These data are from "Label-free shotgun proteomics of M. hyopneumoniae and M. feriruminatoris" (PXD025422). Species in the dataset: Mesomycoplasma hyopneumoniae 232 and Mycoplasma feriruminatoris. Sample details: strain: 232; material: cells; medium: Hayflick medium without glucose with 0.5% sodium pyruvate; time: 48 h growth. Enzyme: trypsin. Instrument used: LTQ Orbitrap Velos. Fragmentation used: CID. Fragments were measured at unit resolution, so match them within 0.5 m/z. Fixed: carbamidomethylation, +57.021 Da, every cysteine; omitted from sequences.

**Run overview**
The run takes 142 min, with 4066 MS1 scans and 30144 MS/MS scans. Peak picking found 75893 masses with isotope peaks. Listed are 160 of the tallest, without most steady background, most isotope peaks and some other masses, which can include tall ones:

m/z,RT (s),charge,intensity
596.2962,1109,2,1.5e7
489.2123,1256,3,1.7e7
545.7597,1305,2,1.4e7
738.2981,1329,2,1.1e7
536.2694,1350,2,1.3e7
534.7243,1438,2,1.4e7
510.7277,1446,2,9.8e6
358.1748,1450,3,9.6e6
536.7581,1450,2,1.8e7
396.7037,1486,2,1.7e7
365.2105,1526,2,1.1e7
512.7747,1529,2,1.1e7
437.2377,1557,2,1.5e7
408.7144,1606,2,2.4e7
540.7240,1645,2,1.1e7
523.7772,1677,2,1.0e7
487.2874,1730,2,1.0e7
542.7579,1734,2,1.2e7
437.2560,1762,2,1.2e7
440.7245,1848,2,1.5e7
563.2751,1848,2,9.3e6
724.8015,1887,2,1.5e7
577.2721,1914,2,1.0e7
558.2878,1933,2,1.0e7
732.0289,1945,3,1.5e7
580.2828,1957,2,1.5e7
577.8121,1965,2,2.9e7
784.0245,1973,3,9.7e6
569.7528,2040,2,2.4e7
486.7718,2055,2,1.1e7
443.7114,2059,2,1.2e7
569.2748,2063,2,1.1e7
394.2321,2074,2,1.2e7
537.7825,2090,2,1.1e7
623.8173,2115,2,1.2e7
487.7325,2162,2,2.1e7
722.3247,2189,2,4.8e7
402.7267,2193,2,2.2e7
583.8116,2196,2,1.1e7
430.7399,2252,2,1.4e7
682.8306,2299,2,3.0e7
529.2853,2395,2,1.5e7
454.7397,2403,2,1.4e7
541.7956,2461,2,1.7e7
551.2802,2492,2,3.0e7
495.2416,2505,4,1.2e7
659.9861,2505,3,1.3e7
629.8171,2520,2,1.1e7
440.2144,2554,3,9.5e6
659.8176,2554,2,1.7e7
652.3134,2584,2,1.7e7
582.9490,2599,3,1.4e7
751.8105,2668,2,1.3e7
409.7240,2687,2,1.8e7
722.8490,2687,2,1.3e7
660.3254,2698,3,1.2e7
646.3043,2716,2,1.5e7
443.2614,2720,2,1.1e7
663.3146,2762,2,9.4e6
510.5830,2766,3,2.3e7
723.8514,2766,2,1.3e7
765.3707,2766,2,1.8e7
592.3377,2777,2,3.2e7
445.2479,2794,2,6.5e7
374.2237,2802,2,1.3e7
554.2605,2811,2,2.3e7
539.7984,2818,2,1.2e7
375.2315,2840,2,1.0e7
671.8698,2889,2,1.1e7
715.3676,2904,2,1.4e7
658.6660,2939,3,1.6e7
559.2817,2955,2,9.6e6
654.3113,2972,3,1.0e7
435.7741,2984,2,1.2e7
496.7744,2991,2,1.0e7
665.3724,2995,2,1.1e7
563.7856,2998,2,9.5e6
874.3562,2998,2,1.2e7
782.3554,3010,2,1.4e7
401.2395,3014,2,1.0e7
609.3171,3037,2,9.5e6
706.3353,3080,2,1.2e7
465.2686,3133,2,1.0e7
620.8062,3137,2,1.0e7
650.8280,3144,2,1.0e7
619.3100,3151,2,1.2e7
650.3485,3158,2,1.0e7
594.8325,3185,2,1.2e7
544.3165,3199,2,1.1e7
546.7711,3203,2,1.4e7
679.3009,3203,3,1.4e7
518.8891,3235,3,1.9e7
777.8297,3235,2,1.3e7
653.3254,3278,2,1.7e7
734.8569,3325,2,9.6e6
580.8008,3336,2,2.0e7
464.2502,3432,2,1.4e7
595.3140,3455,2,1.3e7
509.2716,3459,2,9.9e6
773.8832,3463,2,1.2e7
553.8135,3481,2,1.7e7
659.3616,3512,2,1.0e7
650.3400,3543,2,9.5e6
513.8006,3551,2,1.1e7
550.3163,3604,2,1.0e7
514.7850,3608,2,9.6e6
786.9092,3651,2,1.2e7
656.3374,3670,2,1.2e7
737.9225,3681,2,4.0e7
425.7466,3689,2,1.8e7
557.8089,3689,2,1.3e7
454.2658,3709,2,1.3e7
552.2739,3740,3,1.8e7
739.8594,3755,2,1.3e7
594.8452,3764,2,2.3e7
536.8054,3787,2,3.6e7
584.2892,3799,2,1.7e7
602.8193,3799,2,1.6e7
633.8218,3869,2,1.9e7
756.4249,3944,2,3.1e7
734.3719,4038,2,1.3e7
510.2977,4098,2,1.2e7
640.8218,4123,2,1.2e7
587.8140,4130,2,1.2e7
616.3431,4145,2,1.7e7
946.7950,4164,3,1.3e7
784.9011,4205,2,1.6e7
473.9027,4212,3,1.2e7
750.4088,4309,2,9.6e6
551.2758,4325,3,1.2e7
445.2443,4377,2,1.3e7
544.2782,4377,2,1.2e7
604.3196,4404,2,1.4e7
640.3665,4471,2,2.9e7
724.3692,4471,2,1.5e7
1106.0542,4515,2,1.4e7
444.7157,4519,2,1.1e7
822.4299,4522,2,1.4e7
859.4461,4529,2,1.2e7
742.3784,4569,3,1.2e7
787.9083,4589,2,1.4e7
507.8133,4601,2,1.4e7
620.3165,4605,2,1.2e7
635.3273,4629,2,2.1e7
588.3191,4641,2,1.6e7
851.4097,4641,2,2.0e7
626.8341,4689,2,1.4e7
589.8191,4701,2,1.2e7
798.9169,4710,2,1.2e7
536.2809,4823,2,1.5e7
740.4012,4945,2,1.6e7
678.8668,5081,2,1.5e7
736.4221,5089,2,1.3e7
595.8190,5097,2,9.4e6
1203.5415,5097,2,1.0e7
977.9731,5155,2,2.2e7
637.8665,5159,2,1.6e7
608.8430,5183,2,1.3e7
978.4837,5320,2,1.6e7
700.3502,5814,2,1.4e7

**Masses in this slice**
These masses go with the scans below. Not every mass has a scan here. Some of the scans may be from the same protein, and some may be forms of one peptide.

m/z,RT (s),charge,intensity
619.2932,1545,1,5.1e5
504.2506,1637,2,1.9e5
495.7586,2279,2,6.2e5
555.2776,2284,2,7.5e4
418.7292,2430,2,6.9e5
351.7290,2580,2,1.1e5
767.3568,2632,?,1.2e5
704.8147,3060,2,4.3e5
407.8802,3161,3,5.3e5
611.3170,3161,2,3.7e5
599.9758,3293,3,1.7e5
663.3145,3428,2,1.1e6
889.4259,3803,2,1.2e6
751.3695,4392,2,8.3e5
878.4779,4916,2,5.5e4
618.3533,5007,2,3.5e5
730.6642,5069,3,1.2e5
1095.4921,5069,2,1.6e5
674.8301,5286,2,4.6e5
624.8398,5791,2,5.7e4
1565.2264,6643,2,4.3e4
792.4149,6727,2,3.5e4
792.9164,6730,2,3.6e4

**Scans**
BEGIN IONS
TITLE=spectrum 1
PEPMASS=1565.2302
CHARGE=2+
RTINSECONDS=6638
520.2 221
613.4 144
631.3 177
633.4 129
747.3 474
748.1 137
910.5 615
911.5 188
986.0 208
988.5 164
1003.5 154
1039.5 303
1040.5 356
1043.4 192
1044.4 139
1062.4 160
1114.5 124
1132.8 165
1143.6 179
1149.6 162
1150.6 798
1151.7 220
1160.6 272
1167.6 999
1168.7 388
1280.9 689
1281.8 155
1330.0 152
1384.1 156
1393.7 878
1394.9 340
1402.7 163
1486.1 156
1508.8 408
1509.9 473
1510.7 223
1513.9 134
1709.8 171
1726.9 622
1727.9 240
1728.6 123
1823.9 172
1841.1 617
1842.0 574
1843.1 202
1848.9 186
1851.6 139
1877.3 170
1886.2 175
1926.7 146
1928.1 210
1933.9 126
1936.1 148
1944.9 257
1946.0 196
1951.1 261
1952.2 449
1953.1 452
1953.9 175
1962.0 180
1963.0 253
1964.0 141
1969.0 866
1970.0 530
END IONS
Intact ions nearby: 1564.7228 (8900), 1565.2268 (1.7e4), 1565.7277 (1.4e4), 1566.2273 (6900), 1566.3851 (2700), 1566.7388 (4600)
Assignments: 520.2 = y5, 633.4 = y6, 747.3 = y7, 910.5 = y8, 1039.5 = y9, 1167.6 = y10, 1280.9 = y11, 1393.7 = y12, 1508.8 = y13, 1726.9 = y15, 1841.1 = y16, 1969.0 = y17, 1160.6 = b12, 1402.7 = b14, 1848.9 = b18, 1962.0 = b19, 1149.6 = y10-H2O, 1709.8 = y15-NH3, 1823.9 = y16-NH3, 1043.4 = b11-H2O, 1143.6 = b12-NH3, 1944.9 = b19-NH3, 1933.9 = a19, 911.5 = y8+i, 1168.7 = y10+i, 1281.8 = y11+i, 1394.9 = y12+i, 1509.9 = y13+i, 1727.9 = y15+i, 1842.0 = y16+i, 1946.0 = b19-NH3+i, 1963.0 = b19+i, 1970.0 = y17+i
Candidate sequences:
1. SADQSQDSGNAVQNFADLIQEYNLANTSK with an M+1 precursor (prob. 90%)
From: Uncharacterized protein (mhp478, Q600H7, Mesomycoplasma hyopneumoniae)

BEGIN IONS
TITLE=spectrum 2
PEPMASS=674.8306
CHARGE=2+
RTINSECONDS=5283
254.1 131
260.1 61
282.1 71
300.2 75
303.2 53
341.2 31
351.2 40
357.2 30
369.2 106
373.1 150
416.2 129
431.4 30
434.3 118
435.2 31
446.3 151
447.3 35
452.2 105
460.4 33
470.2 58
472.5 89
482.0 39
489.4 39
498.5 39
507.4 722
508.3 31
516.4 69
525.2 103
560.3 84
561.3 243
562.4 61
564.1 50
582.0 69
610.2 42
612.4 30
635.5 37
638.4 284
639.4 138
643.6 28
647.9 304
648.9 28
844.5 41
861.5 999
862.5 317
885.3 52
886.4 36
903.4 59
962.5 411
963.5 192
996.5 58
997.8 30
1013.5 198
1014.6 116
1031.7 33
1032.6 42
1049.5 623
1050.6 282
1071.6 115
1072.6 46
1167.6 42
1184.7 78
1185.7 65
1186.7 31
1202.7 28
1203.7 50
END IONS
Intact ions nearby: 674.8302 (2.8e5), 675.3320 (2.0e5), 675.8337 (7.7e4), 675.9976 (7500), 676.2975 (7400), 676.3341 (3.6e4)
Assignments: 260.1 = y2, 446.3 = y3, 561.3 = y4, 861.5 = y6, 431.4 = y6²⁺, 962.5 = y7, 1049.5 = y8, 525.2 = y8²⁺, 582.0 = y9²⁺, 300.2 = b3, 903.4 = b8, 844.5 = y6-NH3, 1032.6 = y8-NH3, 282.1 = b3-H2O, 369.2 = b4-H2O, 470.2 = b5-H2O, 885.3 = b8-H2O, 1071.6 = b9-H2O, 447.3 = y3+i, 562.4 = y4+i, 862.5 = y6+i, 963.5 = y7+i, 1050.6 = y8+i
Candidate sequences:
1. EGISTWNDWIK (prob. 99%)
From: Uncharacterized protein (mhp478, Q600H7, Mesomycoplasma hyopneumoniae)

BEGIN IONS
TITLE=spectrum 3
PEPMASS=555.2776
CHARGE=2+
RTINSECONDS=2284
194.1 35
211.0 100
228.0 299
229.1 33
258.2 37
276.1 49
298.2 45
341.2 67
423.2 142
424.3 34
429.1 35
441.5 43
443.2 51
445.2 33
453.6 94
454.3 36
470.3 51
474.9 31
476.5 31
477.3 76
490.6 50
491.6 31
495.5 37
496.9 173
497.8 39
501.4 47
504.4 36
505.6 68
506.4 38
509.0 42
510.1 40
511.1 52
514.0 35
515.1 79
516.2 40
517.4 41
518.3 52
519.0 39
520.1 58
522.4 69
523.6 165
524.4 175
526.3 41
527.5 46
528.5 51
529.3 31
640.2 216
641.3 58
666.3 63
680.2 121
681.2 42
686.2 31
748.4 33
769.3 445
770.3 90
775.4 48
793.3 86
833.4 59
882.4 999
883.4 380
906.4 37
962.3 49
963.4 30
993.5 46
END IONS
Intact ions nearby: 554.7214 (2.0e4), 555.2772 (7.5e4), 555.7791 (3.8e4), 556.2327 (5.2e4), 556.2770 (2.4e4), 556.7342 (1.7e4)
Assignments: 640.2 = y5, 769.3 = y6, 882.4 = y7, 228.0 = b2, 341.2 = b3, 470.3 = b4, 748.4 = b6, 496.9 = y8-H2O²⁺, 211.0 = b2-NH3, 641.3 = y5+i, 770.3 = y6+i, 883.4 = y7+i
Candidate sequences:
1. VQIEYDQSK (prob. 99%)
From: Glycerol transporter subunit A (gtsA, Q600R3, Mesomycoplasma hyopneumoniae)

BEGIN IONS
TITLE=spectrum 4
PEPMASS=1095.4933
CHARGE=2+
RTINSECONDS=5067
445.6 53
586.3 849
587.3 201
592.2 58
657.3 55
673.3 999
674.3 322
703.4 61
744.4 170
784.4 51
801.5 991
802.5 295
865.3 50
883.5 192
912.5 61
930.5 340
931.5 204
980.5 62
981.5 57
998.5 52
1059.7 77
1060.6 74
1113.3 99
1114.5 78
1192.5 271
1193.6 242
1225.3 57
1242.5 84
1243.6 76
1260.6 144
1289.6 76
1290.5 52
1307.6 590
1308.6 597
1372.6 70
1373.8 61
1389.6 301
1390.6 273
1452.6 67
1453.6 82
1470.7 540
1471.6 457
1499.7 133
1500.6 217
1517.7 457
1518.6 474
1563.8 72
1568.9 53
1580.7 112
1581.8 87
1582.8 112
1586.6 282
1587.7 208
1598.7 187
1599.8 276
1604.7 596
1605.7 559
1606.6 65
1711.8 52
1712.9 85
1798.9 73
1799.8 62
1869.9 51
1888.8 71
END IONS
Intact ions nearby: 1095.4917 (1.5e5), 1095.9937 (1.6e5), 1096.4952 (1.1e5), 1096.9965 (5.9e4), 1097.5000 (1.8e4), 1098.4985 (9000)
Assignments: 586.3 = y4, 673.3 = y5, 744.4 = y6, 801.5 = y7, 930.5 = y8, 1192.5 = y10, 1307.6 = y11, 1470.7 = y12, 1598.7 = y13, 1711.8 = y14, 1798.9 = y15, 883.5 = b7, 998.5 = b8, 1260.6 = b10, 1389.6 = b11, 1517.7 = b13, 1604.7 = b14, 784.4 = y7-NH3, 912.5 = y8-H2O, 1289.6 = y11-H2O, 1452.6 = y12-H2O, 1453.6 = y12-NH3, 1580.7 = y13-H2O, 703.4 = b6-NH3, 865.3 = b7-H2O, 980.5 = b8-H2O, 1242.5 = b10-H2O, 1372.6 = b11-NH3, 1499.7 = b13-H2O, 1500.6 = b13-NH3, 1586.6 = b14-H2O, 1869.9 = b16-H2O, 587.3 = y4+i, 674.3 = y5+i, 802.5 = y7+i, 931.5 = y8+i, 1193.6 = y10+i, 1308.6 = y11+i, 1373.8 = b11-NH3+i, 1390.6 = b11+i, 1471.6 = y12+i, 1518.6 = b13+i, 1581.8 = y13-H2O+i, 1605.7 = b14+i, 1799.8 = y15+i
Candidate sequences:
1. VYESLQYDDFEGASPWQR (prob. 99%)
From: Uncharacterized protein (mhp478, Q600H7, Mesomycoplasma hyopneumoniae)

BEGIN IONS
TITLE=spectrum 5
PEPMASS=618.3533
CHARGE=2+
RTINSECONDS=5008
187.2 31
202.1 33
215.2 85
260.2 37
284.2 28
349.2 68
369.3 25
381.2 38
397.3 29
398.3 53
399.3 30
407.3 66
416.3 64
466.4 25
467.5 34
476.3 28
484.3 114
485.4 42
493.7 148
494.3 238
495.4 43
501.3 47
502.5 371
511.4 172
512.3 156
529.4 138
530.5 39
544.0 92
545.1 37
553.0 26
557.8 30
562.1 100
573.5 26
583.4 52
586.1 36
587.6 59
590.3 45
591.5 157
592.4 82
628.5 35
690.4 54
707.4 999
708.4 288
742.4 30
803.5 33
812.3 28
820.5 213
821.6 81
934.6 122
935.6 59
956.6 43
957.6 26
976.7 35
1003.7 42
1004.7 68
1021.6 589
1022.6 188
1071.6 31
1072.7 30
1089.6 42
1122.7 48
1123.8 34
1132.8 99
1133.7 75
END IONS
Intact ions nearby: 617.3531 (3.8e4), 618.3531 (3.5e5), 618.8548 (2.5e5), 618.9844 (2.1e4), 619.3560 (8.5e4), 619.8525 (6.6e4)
Assignments: 260.2 = y2, 407.3 = y3, 494.3 = y4, 707.4 = y6, 820.5 = y7, 934.6 = y8, 1021.6 = y9, 1122.7 = y10, 562.1 = y10²⁺, 215.2 = b2, 416.3 = b4, 529.4 = b5, 628.5 = b6, 742.4 = b7, 976.7 = b9, 1089.6 = b10, 476.3 = y4-H2O, 590.3 = y5-H2O, 690.4 = y6-NH3, 803.5 = y7-NH3, 1003.7 = y9-H2O, 1004.7 = y9-NH3, 502.5 = y9-H2O²⁺, 284.2 = b3-H2O, 398.3 = b4-H2O, 1071.6 = b10-H2O, 187.2 = a2, 501.3 = a5, 511.4 = y9²⁺ or b5-H2O, 495.4 = y4+i, 530.5 = b5+i, 708.4 = y6+i, 821.6 = y7+i, 935.6 = y8+i, 1022.6 = y9+i, 1123.8 = y10+i
Candidate sequences:
1. LTSNLVNSFLK (prob. 99%)
From: Uncharacterized protein (mhp478, Q600H7, Mesomycoplasma hyopneumoniae)

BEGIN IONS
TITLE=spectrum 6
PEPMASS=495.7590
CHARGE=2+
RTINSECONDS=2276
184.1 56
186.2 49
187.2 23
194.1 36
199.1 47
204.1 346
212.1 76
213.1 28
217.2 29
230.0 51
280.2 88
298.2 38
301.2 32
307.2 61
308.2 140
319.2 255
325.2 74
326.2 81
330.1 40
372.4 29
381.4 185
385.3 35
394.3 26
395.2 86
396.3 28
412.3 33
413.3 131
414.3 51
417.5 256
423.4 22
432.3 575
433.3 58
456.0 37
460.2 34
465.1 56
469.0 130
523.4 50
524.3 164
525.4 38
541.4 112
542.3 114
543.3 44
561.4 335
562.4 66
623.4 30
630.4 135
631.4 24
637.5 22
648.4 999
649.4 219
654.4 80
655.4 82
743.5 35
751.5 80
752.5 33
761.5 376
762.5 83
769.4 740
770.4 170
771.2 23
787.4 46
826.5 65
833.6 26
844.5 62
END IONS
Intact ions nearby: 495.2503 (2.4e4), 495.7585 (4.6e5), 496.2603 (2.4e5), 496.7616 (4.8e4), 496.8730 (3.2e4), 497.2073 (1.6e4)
Assignments: 204.1 = y2, 319.2 = y3, 432.3 = y4, 561.4 = y5, 648.4 = y6, 761.5 = y7, 381.4 = y7²⁺, 787.4 = b7, 186.2 = y2-H2O, 301.2 = y3-H2O, 630.4 = y6-H2O, 743.5 = y7-H2O, 212.1 = b2-H2O, 325.2 = b3-H2O, 326.2 = b3-NH3, 412.3 = b4-H2O, 413.3 = b4-NH3, 541.4 = b5-H2O, 542.3 = b5-NH3, 654.4 = b6-H2O, 655.4 = b6-NH3, 769.4 = b7-H2O, 433.3 = y4+i, 562.4 = y5+i, 649.4 = y6+i, 762.5 = y7+i
Candidate sequences:
1. QTISELDGK (prob. 99%)
From: Uncharacterized protein (mhp478, Q600H7, Mesomycoplasma hyopneumoniae)

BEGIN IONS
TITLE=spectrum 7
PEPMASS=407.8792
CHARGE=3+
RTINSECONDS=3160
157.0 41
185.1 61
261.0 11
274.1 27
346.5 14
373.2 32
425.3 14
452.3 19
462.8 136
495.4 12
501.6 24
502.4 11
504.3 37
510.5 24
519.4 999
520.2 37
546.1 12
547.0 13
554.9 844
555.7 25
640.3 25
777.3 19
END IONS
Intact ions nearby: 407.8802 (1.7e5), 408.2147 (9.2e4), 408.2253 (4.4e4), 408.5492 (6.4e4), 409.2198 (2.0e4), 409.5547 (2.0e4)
Assignments: 640.3 = y5, 777.3 = y6, 462.8 = y7²⁺, 519.4 = y8²⁺, 554.9 = y9²⁺, 185.1 = b2, 157.0 = a2
Candidate sequences:
1. IALFHNESYK (prob. 99%)
From: Uncharacterized protein (mhp478, Q600H7, Mesomycoplasma hyopneumoniae)

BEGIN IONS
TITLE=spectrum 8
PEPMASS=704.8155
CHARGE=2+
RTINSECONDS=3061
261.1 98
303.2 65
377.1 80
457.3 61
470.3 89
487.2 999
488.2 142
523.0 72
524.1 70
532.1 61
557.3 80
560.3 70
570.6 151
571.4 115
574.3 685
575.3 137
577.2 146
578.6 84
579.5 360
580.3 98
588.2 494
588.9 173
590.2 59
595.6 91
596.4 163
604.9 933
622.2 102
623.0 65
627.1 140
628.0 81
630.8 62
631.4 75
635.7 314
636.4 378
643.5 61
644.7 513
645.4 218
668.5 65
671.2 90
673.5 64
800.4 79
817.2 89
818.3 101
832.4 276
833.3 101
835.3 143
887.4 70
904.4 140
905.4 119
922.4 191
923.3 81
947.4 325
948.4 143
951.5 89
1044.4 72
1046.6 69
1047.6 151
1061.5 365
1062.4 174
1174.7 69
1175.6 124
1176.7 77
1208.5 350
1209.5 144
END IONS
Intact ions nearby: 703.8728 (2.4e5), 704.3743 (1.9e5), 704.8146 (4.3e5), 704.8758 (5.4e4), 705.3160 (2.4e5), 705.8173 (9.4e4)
Assignments: none
Candidate sequences: no peptide assigned

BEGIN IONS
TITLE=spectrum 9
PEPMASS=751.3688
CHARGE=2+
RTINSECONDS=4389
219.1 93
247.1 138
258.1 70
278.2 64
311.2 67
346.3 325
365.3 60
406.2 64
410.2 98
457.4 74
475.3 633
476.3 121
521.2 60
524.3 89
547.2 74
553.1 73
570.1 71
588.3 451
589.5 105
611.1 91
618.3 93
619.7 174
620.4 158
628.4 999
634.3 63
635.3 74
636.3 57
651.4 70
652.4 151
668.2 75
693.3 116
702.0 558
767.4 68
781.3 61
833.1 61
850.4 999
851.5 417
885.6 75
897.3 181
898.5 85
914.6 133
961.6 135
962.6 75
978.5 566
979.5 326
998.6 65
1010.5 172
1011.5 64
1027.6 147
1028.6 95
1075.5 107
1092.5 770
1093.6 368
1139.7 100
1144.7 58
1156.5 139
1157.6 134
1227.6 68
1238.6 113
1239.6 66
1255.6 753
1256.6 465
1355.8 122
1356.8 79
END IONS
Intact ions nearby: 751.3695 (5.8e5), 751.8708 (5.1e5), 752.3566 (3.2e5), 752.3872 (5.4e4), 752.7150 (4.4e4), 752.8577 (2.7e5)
Assignments: 346.3 = y3, 475.3 = y4, 588.3 = y5, 850.4 = y7, 978.5 = y8, 1092.5 = y9, 1255.6 = y10, 628.4 = y10²⁺, 702.0 = y11²⁺, 247.1 = b2, 410.2 = b3, 524.3 = b4, 652.4 = b5, 767.4 = b6, 1027.6 = b8, 1156.5 = b9, 1227.6 = b10, 258.1 = y2-NH3, 457.4 = y4-H2O, 1075.5 = y9-NH3, 1238.6 = y10-NH3, 634.3 = b5-H2O, 635.3 = b5-NH3, 1010.5 = b8-NH3, 219.1 = a2, 476.3 = y4+i, 589.5 = y5+i, 851.5 = y7+i, 979.5 = y8+i, 1011.5 = b8-NH3+i, 1028.6 = b8+i, 1093.6 = y9+i, 1239.6 = y10-NH3+i, 1256.6 = y10+i
Candidate sequences:
1. VFYNQDFLEAQK (prob. 99%)
From: Uncharacterized protein (mhp478, Q600H7, Mesomycoplasma hyopneumoniae)

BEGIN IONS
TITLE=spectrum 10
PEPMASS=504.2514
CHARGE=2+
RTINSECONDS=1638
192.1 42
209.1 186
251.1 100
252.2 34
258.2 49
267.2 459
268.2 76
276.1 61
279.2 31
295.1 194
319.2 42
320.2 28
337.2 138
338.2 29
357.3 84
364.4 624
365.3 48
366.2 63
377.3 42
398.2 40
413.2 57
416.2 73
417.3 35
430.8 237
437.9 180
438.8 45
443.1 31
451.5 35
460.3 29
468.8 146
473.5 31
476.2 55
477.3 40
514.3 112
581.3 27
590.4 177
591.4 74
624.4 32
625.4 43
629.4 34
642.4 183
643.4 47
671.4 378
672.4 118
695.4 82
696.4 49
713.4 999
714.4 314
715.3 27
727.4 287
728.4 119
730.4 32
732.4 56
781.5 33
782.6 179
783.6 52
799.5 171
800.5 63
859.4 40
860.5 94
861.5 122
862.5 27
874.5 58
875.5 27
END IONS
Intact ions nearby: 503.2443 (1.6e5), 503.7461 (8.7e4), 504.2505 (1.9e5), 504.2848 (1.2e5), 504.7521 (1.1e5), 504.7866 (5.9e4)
Assignments: 276.1 = y2, 413.2 = y3, 514.3 = y4, 642.4 = y5, 713.4 = y6, 357.3 = y6²⁺, 860.5 = y7, 430.8 = y7²⁺, 295.1 = b2, 366.2 = b3, 732.4 = b6, 861.5 = b7, 624.4 = y5-H2O, 695.4 = y6-H2O, 267.2 = a2, 643.4 = y5+i, 714.4 = y6+i, 862.5 = b7+i
Candidate sequences:
1. FFAQTHEK (prob. 99%)
From: Uncharacterized protein (mhp478, Q600H7, Mesomycoplasma hyopneumoniae)

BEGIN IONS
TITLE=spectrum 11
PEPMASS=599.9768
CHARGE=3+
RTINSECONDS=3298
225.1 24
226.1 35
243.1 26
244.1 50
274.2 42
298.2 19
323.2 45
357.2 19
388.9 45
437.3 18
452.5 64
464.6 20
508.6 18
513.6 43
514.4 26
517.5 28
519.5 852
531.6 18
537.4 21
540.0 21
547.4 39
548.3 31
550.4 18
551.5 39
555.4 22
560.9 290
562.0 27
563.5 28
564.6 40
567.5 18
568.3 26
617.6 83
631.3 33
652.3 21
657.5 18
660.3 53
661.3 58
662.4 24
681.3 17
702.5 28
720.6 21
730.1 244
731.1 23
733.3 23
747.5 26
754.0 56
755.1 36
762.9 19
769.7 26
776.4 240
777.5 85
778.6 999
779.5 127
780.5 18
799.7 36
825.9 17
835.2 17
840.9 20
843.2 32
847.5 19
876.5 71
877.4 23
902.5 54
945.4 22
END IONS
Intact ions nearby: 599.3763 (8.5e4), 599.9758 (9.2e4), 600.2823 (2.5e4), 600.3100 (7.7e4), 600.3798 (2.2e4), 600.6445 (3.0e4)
Assignments: 274.2 = y2, 776.4 = y6, 517.5 = y8²⁺, 560.9 = y9²⁺, 617.6 = y10²⁺, 730.1 = y12²⁺, 778.6 = y13²⁺, 519.5 = y13³⁺, 243.1 = b2, 225.1 = b2-H2O, 323.2 = b3-NH3, 660.3 = b6-H2O, 777.5 = y6+i
Candidate sequences:
1. QNPPQISEKPEFEVR (prob. 99%)
From: Uncharacterized protein (mhp478, Q600H7, Mesomycoplasma hyopneumoniae)

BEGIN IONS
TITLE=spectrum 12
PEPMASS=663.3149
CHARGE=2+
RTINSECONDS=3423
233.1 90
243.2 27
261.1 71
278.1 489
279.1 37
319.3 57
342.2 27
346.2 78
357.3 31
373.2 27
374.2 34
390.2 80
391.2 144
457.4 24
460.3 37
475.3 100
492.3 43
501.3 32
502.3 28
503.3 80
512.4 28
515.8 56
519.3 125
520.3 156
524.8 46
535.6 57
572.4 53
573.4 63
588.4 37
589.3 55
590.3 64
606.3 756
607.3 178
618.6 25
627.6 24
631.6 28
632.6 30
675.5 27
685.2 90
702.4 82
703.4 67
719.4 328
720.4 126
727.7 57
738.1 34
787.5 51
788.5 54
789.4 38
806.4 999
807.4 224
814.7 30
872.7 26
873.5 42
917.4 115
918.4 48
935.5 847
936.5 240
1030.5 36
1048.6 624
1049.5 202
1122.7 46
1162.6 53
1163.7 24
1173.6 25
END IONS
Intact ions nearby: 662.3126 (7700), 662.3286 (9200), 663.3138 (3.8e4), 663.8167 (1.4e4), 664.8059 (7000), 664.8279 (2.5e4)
Assignments: 319.3 = y3, 390.2 = y4, 519.3 = y5, 606.3 = y6, 719.4 = y7, 806.4 = y8, 935.5 = y9, 1048.6 = y10, 524.8 = y10²⁺, 278.1 = b2, 391.2 = b3, 520.3 = b4, 607.3 = b5, 720.4 = b6, 936.5 = b8, 1122.7 = b10, 501.3 = y5-H2O, 588.4 = y6-H2O, 788.5 = y8-H2O, 917.4 = y9-H2O, 1030.5 = y10-H2O, 261.1 = b2-NH3, 374.2 = b3-NH3, 503.3 = b4-NH3, 590.3 = b5-NH3, 702.4 = b6-H2O, 492.3 = a4, 1049.5 = y10+i
Candidate sequences:
1. YNIESISEADGK (prob. 99%)
From: Uncharacterized protein (mhp478, Q600H7, Mesomycoplasma hyopneumoniae)

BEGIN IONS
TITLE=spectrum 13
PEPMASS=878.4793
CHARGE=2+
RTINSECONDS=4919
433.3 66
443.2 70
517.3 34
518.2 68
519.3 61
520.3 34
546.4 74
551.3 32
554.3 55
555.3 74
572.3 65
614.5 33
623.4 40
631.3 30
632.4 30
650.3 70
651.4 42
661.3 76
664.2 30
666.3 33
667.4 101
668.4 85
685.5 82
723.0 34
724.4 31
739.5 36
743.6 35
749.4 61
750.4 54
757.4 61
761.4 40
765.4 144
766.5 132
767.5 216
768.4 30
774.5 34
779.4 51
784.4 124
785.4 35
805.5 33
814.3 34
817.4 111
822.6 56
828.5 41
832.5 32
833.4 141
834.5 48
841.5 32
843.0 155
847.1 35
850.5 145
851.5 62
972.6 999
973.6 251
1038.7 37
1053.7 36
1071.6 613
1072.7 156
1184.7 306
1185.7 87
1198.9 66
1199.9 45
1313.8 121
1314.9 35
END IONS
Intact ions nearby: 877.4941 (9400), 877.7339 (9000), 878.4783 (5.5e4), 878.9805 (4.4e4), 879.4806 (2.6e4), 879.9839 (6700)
Assignments: 433.3 = y4, 546.4 = y5, 661.3 = y6, 774.5 = y7, 972.6 = y9, 1071.6 = y10, 1184.7 = y11, 1313.8 = y12, 443.2 = b4, 572.3 = b5, 685.5 = b6, 784.4 = b7, 757.4 = y7-NH3, 1053.7 = y10-H2O, 554.3 = b5-H2O, 555.3 = b5-NH3, 667.4 = b6-H2O, 767.5 = b7-NH3, 768.4 = b7-NH3+i, 785.4 = b7+i, 973.6 = y9+i, 1072.7 = y10+i, 1185.7 = y11+i, 1314.9 = y12+i
Candidate sequences:
1. NTNLEIVTPIDITGQK (prob. 98%)
From: Glycerol transporter subunit A (gtsA, Q600R3, Mesomycoplasma hyopneumoniae)

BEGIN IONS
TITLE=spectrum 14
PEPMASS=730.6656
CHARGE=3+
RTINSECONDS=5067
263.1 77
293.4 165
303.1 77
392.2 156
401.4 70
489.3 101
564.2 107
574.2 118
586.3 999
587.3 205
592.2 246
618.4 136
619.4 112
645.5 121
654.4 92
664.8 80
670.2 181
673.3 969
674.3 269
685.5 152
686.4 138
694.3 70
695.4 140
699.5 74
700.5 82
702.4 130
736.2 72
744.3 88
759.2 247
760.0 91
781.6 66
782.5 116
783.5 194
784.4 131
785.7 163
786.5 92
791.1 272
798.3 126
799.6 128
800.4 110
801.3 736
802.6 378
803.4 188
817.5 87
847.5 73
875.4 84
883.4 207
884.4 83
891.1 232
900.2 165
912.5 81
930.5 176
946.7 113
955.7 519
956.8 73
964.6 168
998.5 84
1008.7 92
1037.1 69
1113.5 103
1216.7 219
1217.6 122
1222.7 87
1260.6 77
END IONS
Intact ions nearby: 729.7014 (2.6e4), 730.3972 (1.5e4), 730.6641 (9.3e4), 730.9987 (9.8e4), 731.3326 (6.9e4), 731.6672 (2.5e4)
The same neutral mass as scan 4, in a different charge state and at about the same time. Shared peaks include that scan's b7, b8, b10, y4, y5, y6, y7 and y8.
Assignments: 303.1 = y2, 489.3 = y3, 586.3 = y4, 673.3 = y5, 744.3 = y6, 801.3 = y7, 401.4 = y7²⁺, 930.5 = y8, 654.4 = y11²⁺, 736.2 = y12²⁺, 900.2 = y15²⁺, 964.6 = y16²⁺, 263.1 = b2, 392.2 = b3, 592.2 = b5, 883.4 = b7, 998.5 = b8, 1113.5 = b9, 1260.6 = b10, 695.4 = b11²⁺, 759.2 = b13²⁺, 802.6 = b14²⁺, 1008.7 = b17²⁺, 847.5 = y14-H2O²⁺, 1037.1 = y17-H2O²⁺, 574.2 = b5-H2O, 702.4 = b6-H2O, 564.2 = a5, 587.3 = y4+i, 674.3 = y5+i, 884.4 = b7+i
Candidate sequences:
1. VYESLQYDDFEGASPWQR (prob. 99%)
From: Uncharacterized protein (mhp478, Q600H7, Mesomycoplasma hyopneumoniae)

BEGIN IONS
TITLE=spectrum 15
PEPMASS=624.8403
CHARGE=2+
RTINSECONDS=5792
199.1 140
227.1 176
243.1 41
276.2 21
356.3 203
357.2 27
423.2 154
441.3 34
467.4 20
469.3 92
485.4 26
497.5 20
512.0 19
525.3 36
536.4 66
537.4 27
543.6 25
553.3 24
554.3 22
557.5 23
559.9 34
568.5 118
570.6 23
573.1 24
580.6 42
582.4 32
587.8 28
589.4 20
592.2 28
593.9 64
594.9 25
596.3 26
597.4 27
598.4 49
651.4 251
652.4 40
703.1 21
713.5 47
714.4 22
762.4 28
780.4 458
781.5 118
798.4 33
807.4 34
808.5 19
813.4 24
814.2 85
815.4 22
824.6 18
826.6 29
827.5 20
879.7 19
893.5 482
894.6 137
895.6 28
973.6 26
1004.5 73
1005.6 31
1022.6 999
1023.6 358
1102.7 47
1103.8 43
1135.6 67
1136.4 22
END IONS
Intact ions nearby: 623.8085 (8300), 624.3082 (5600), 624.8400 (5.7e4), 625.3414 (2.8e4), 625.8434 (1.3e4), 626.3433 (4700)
Assignments: 276.2 = y2, 423.2 = y3, 536.4 = y4, 651.4 = y5, 780.4 = y6, 893.5 = y7, 1022.6 = y8, 1135.6 = y9, 568.5 = y9²⁺, 227.1 = b2, 356.3 = b3, 469.3 = b4, 598.4 = b5, 713.5 = b6, 826.6 = b7, 973.6 = b8, 1102.7 = b9, 762.4 = y6-H2O, 1004.5 = y8-H2O, 808.5 = b7-H2O, 199.1 = a2, 441.3 = a4, 357.2 = b3+i, 537.4 = y4+i, 652.4 = y5+i, 714.4 = b6+i, 781.5 = y6+i, 894.6 = y7+i, 1023.6 = y8+i
Candidate sequences:
1. ILEIEDIFEK (prob. 99%)
From: Glycerol transporter subunit A (gtsA, Q600R3, Mesomycoplasma hyopneumoniae)

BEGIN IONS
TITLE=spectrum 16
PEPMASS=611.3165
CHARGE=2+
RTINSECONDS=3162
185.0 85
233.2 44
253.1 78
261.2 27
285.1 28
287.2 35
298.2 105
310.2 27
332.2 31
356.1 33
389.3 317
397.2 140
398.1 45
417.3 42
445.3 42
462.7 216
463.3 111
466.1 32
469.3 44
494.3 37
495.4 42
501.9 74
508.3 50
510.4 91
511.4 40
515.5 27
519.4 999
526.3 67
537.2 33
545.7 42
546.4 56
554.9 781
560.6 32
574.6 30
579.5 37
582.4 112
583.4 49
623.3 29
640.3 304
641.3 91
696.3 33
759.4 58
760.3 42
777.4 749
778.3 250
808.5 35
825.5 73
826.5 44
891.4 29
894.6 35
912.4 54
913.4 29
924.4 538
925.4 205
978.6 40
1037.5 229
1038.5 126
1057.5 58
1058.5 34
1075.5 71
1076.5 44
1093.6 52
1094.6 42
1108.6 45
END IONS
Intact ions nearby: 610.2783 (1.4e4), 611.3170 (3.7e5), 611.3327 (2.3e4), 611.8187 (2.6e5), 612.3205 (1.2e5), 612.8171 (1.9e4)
Same neutral mass as scan 7, in a different charge state and at about the same time. The peaks in common include scan 7's b2, y5, y6, y7²⁺, y8²⁺ and y9²⁺.
Assignments: 310.2 = y2, 397.2 = y3, 526.3 = y4, 640.3 = y5, 777.4 = y6, 389.3 = y6²⁺, 924.4 = y7, 462.7 = y7²⁺, 1037.5 = y8, 519.4 = y8²⁺, 1108.6 = y9, 554.9 = y9²⁺, 185.0 = b2, 298.2 = b3, 445.3 = b4, 582.4 = b5, 696.3 = b6, 825.5 = b7, 912.4 = b8, 1075.5 = b9, 508.3 = y4-H2O, 623.3 = y5-NH3, 759.4 = y6-H2O, 510.4 = y8-H2O²⁺, 1057.5 = b9-H2O, 417.3 = a4, 398.1 = y3+i, 583.4 = b5+i, 641.3 = y5+i, 778.3 = y6+i, 826.5 = b7+i, 913.4 = b8+i, 925.4 = y7+i, 1038.5 = y8+i, 1076.5 = b9+i
Candidate sequences:
1. IALFHNESYK (prob. 99%)
From: Uncharacterized protein (mhp478, Q600H7, Mesomycoplasma hyopneumoniae)

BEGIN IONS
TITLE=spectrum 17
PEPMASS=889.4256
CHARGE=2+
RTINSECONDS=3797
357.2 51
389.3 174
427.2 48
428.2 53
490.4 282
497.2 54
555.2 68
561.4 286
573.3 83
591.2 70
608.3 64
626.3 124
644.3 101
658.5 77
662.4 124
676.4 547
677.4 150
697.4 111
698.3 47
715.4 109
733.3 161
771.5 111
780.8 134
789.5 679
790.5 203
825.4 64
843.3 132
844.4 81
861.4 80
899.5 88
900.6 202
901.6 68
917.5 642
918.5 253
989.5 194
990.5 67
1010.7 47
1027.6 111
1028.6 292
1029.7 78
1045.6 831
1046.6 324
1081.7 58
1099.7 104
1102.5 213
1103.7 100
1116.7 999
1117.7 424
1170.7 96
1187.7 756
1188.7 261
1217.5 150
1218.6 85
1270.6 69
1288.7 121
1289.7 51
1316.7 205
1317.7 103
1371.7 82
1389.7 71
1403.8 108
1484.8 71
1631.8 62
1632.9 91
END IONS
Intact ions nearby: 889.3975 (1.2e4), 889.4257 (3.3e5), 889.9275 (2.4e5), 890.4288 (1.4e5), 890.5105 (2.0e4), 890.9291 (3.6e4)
Assignments: 389.3 = y3, 490.4 = y4, 561.4 = y5, 676.4 = y6, 789.5 = y7, 917.5 = y8, 1045.6 = y9, 1116.7 = y10, 1187.7 = y11, 1316.7 = y12, 1403.8 = y13, 591.2 = b6, 662.4 = b7, 733.3 = b8, 861.4 = b9, 989.5 = b10, 1102.5 = b11, 1217.5 = b12, 1288.7 = b13, 1389.7 = b14, 1631.8 = b16, 658.5 = y6-H2O, 771.5 = y7-H2O, 899.5 = y8-H2O, 900.6 = y8-NH3, 1027.6 = y9-H2O, 1028.6 = y9-NH3, 357.2 = b4-H2O, 573.3 = b6-H2O, 644.3 = b7-H2O, 715.4 = b8-H2O, 843.3 = b9-H2O, 1270.6 = b13-H2O, 1371.7 = b14-H2O, 1484.8 = b15-H2O, 677.4 = y6+i, 790.5 = y7+i, 901.6 = y8-NH3+i, 918.5 = y8+i, 990.5 = b10+i, 1029.7 = y9-NH3+i, 1046.6 = y9+i, 1103.7 = b11+i, 1117.7 = y10+i, 1188.7 = y11+i, 1218.6 = b12+i, 1289.7 = b13+i, 1317.7 = y12+i
Candidate sequences:
1. AESSSEAAQQLDATLEK (prob. 99%)
From: Uncharacterized protein (mhp478, Q600H7, Mesomycoplasma hyopneumoniae)

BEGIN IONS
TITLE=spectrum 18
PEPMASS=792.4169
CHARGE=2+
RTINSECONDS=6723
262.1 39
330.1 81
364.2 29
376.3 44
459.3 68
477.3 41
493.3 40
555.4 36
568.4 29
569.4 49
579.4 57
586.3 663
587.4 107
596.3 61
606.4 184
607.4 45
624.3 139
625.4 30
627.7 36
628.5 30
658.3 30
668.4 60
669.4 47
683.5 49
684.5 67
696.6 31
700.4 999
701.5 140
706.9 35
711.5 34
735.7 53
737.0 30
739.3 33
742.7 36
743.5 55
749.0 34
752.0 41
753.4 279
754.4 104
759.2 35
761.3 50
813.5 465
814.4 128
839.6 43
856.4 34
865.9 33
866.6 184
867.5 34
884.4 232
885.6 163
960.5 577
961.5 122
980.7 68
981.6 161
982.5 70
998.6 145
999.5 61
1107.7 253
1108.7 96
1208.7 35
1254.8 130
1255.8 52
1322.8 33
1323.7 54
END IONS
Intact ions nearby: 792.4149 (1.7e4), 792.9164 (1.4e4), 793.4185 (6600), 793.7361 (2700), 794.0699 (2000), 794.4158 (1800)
Assignments: 262.1 = y2, 376.3 = y3, 586.3 = y5, 700.4 = y6, 813.5 = y7, 960.5 = y8, 1107.7 = y9, 1254.8 = y10, 684.5 = y11²⁺, 749.0 = y12²⁺, 330.1 = b3, 477.3 = b4, 624.3 = b5, 884.4 = b7, 998.6 = b8, 1208.7 = b10, 1322.8 = b11, 568.4 = y5-H2O, 569.4 = y5-NH3, 683.5 = y6-NH3, 459.3 = b4-H2O, 606.4 = b5-H2O, 753.4 = b6-H2O, 866.6 = b7-H2O, 981.6 = b8-NH3, 596.3 = a5, 856.4 = a7, 587.4 = y5+i, 607.4 = b5-H2O+i, 625.4 = b5+i, 701.5 = y6+i, 754.4 = b6-H2O+i, 814.4 = y7+i, 867.5 = b7-H2O+i, 885.6 = b7+i, 961.5 = y8+i, 982.5 = b8-NH3+i, 999.5 = b8+i, 1108.7 = y9+i, 1255.8 = y10+i
Candidate sequences:
1. SEIFFFLNPLNSR (prob. 99%)
From: Uncharacterized protein (mhp478, Q600H7, Mesomycoplasma hyopneumoniae)

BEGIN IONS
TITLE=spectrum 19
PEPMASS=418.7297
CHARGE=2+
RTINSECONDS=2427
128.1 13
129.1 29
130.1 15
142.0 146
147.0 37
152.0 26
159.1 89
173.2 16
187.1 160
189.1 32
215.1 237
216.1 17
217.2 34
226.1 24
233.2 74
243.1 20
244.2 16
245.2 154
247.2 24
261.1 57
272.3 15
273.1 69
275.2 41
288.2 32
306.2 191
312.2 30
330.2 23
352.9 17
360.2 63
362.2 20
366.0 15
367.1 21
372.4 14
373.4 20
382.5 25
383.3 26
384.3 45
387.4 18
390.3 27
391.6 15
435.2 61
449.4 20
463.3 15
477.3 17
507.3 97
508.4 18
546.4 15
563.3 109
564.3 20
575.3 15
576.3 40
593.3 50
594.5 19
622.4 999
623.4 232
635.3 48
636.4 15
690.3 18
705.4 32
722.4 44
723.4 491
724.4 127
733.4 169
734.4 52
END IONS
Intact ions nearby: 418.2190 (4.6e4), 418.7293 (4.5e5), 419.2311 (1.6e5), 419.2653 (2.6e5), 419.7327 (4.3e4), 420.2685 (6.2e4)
Assignments: 147.0 = y1, 261.1 = y2, 360.2 = y3, 507.3 = y4, 622.4 = y5, 723.4 = y6, 215.1 = b2, 330.2 = b3, 576.3 = b5, 129.1 = y1-H2O, 705.4 = y6-H2O, 312.2 = b3-H2O, 187.1 = a2, 508.4 = y4+i, 623.4 = y5+i, 724.4 = y6+i
Candidate sequences:
1. ITDFVNK (prob. 99%)
From: Uncharacterized protein (mhp478, Q600H7, Mesomycoplasma hyopneumoniae)

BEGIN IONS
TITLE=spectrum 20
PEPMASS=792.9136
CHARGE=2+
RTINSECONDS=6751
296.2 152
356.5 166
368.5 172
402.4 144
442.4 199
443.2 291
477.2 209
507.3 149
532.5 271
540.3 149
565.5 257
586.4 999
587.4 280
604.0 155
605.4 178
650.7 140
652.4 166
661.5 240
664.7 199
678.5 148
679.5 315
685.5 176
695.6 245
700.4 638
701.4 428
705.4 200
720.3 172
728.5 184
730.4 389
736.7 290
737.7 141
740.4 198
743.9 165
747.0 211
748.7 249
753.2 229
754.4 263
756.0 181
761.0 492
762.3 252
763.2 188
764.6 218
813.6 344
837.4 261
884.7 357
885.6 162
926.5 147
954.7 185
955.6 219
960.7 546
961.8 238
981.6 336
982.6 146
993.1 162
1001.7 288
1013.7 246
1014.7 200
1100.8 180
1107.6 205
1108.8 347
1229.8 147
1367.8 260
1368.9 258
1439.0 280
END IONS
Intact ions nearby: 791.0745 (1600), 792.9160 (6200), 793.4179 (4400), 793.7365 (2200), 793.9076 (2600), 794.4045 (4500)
Assignments: 586.4 = y5, 700.4 = y6, 813.6 = y7, 960.7 = y8, 1107.6 = y9, 1367.8 = y11, 477.2 = b4, 884.7 = b7, 587.4 = y5+i, 885.6 = b7+i, 961.8 = y8+i, 1368.9 = y11+i
Candidate sequences:
1. SEIFFFLNPLNSR with an M+1 precursor (prob. 99%)
From: Uncharacterized protein (mhp478, Q600H7, Mesomycoplasma hyopneumoniae)

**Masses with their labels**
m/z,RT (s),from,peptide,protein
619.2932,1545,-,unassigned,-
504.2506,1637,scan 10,FFAQTHEK,mhp478
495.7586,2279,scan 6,QTISELDGK,mhp478
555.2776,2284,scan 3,VQIEYDQSK,gtsA
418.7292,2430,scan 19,ITDFVNK,mhp478
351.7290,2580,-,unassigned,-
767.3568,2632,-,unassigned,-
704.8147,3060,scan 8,unassigned,-
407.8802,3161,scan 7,IALFHNESYK,mhp478
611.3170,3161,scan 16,IALFHNESYK,mhp478
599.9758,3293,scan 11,QNPPQISEKPEFEVR,mhp478
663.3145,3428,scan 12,YNIESISEADGK,mhp478
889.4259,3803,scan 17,AESSSEAAQQLDATLEK,mhp478
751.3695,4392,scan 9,VFYNQDFLEAQK,mhp478
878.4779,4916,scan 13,NTNLEIVTPIDITGQK,gtsA
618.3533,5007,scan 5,LTSNLVNSFLK,mhp478
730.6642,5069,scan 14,VYESLQYDDFEGASPWQR,mhp478
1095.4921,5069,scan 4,VYESLQYDDFEGASPWQR,mhp478
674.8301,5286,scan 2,EGISTWNDWIK,mhp478
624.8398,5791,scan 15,ILEIEDIFEK,gtsA
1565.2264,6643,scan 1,SADQSQDSGNAVQNFADLIQEYNLANTSK with an M+1 precursor,mhp478
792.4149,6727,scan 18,SEIFFFLNPLNSR,mhp478
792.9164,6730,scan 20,SEIFFFLNPLNSR with an M+1 precursor,mhp478

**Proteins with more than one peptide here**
- Scans 1, 2, 4, 5, 6, 7, 9, 10, 11, 12, 14, 16, 17, 18, 19 and 20: 13 peptides of Uncharacterized protein (mhp478, Q600H7, Mesomycoplasma hyopneumoniae). These scans cover residues 280-290, 330-344, 378-390, 393-404, 411-417, 430-447, 504-515, 575-600, 611-639 and 671-699 of its 744 residues.
- Scans 3, 13 and 15: 3 peptides of Glycerol transporter subunit A (gtsA, Q600R3, Mesomycoplasma hyopneumoniae). These scans cover residues 188-197 and 358-382 of its 395 residues.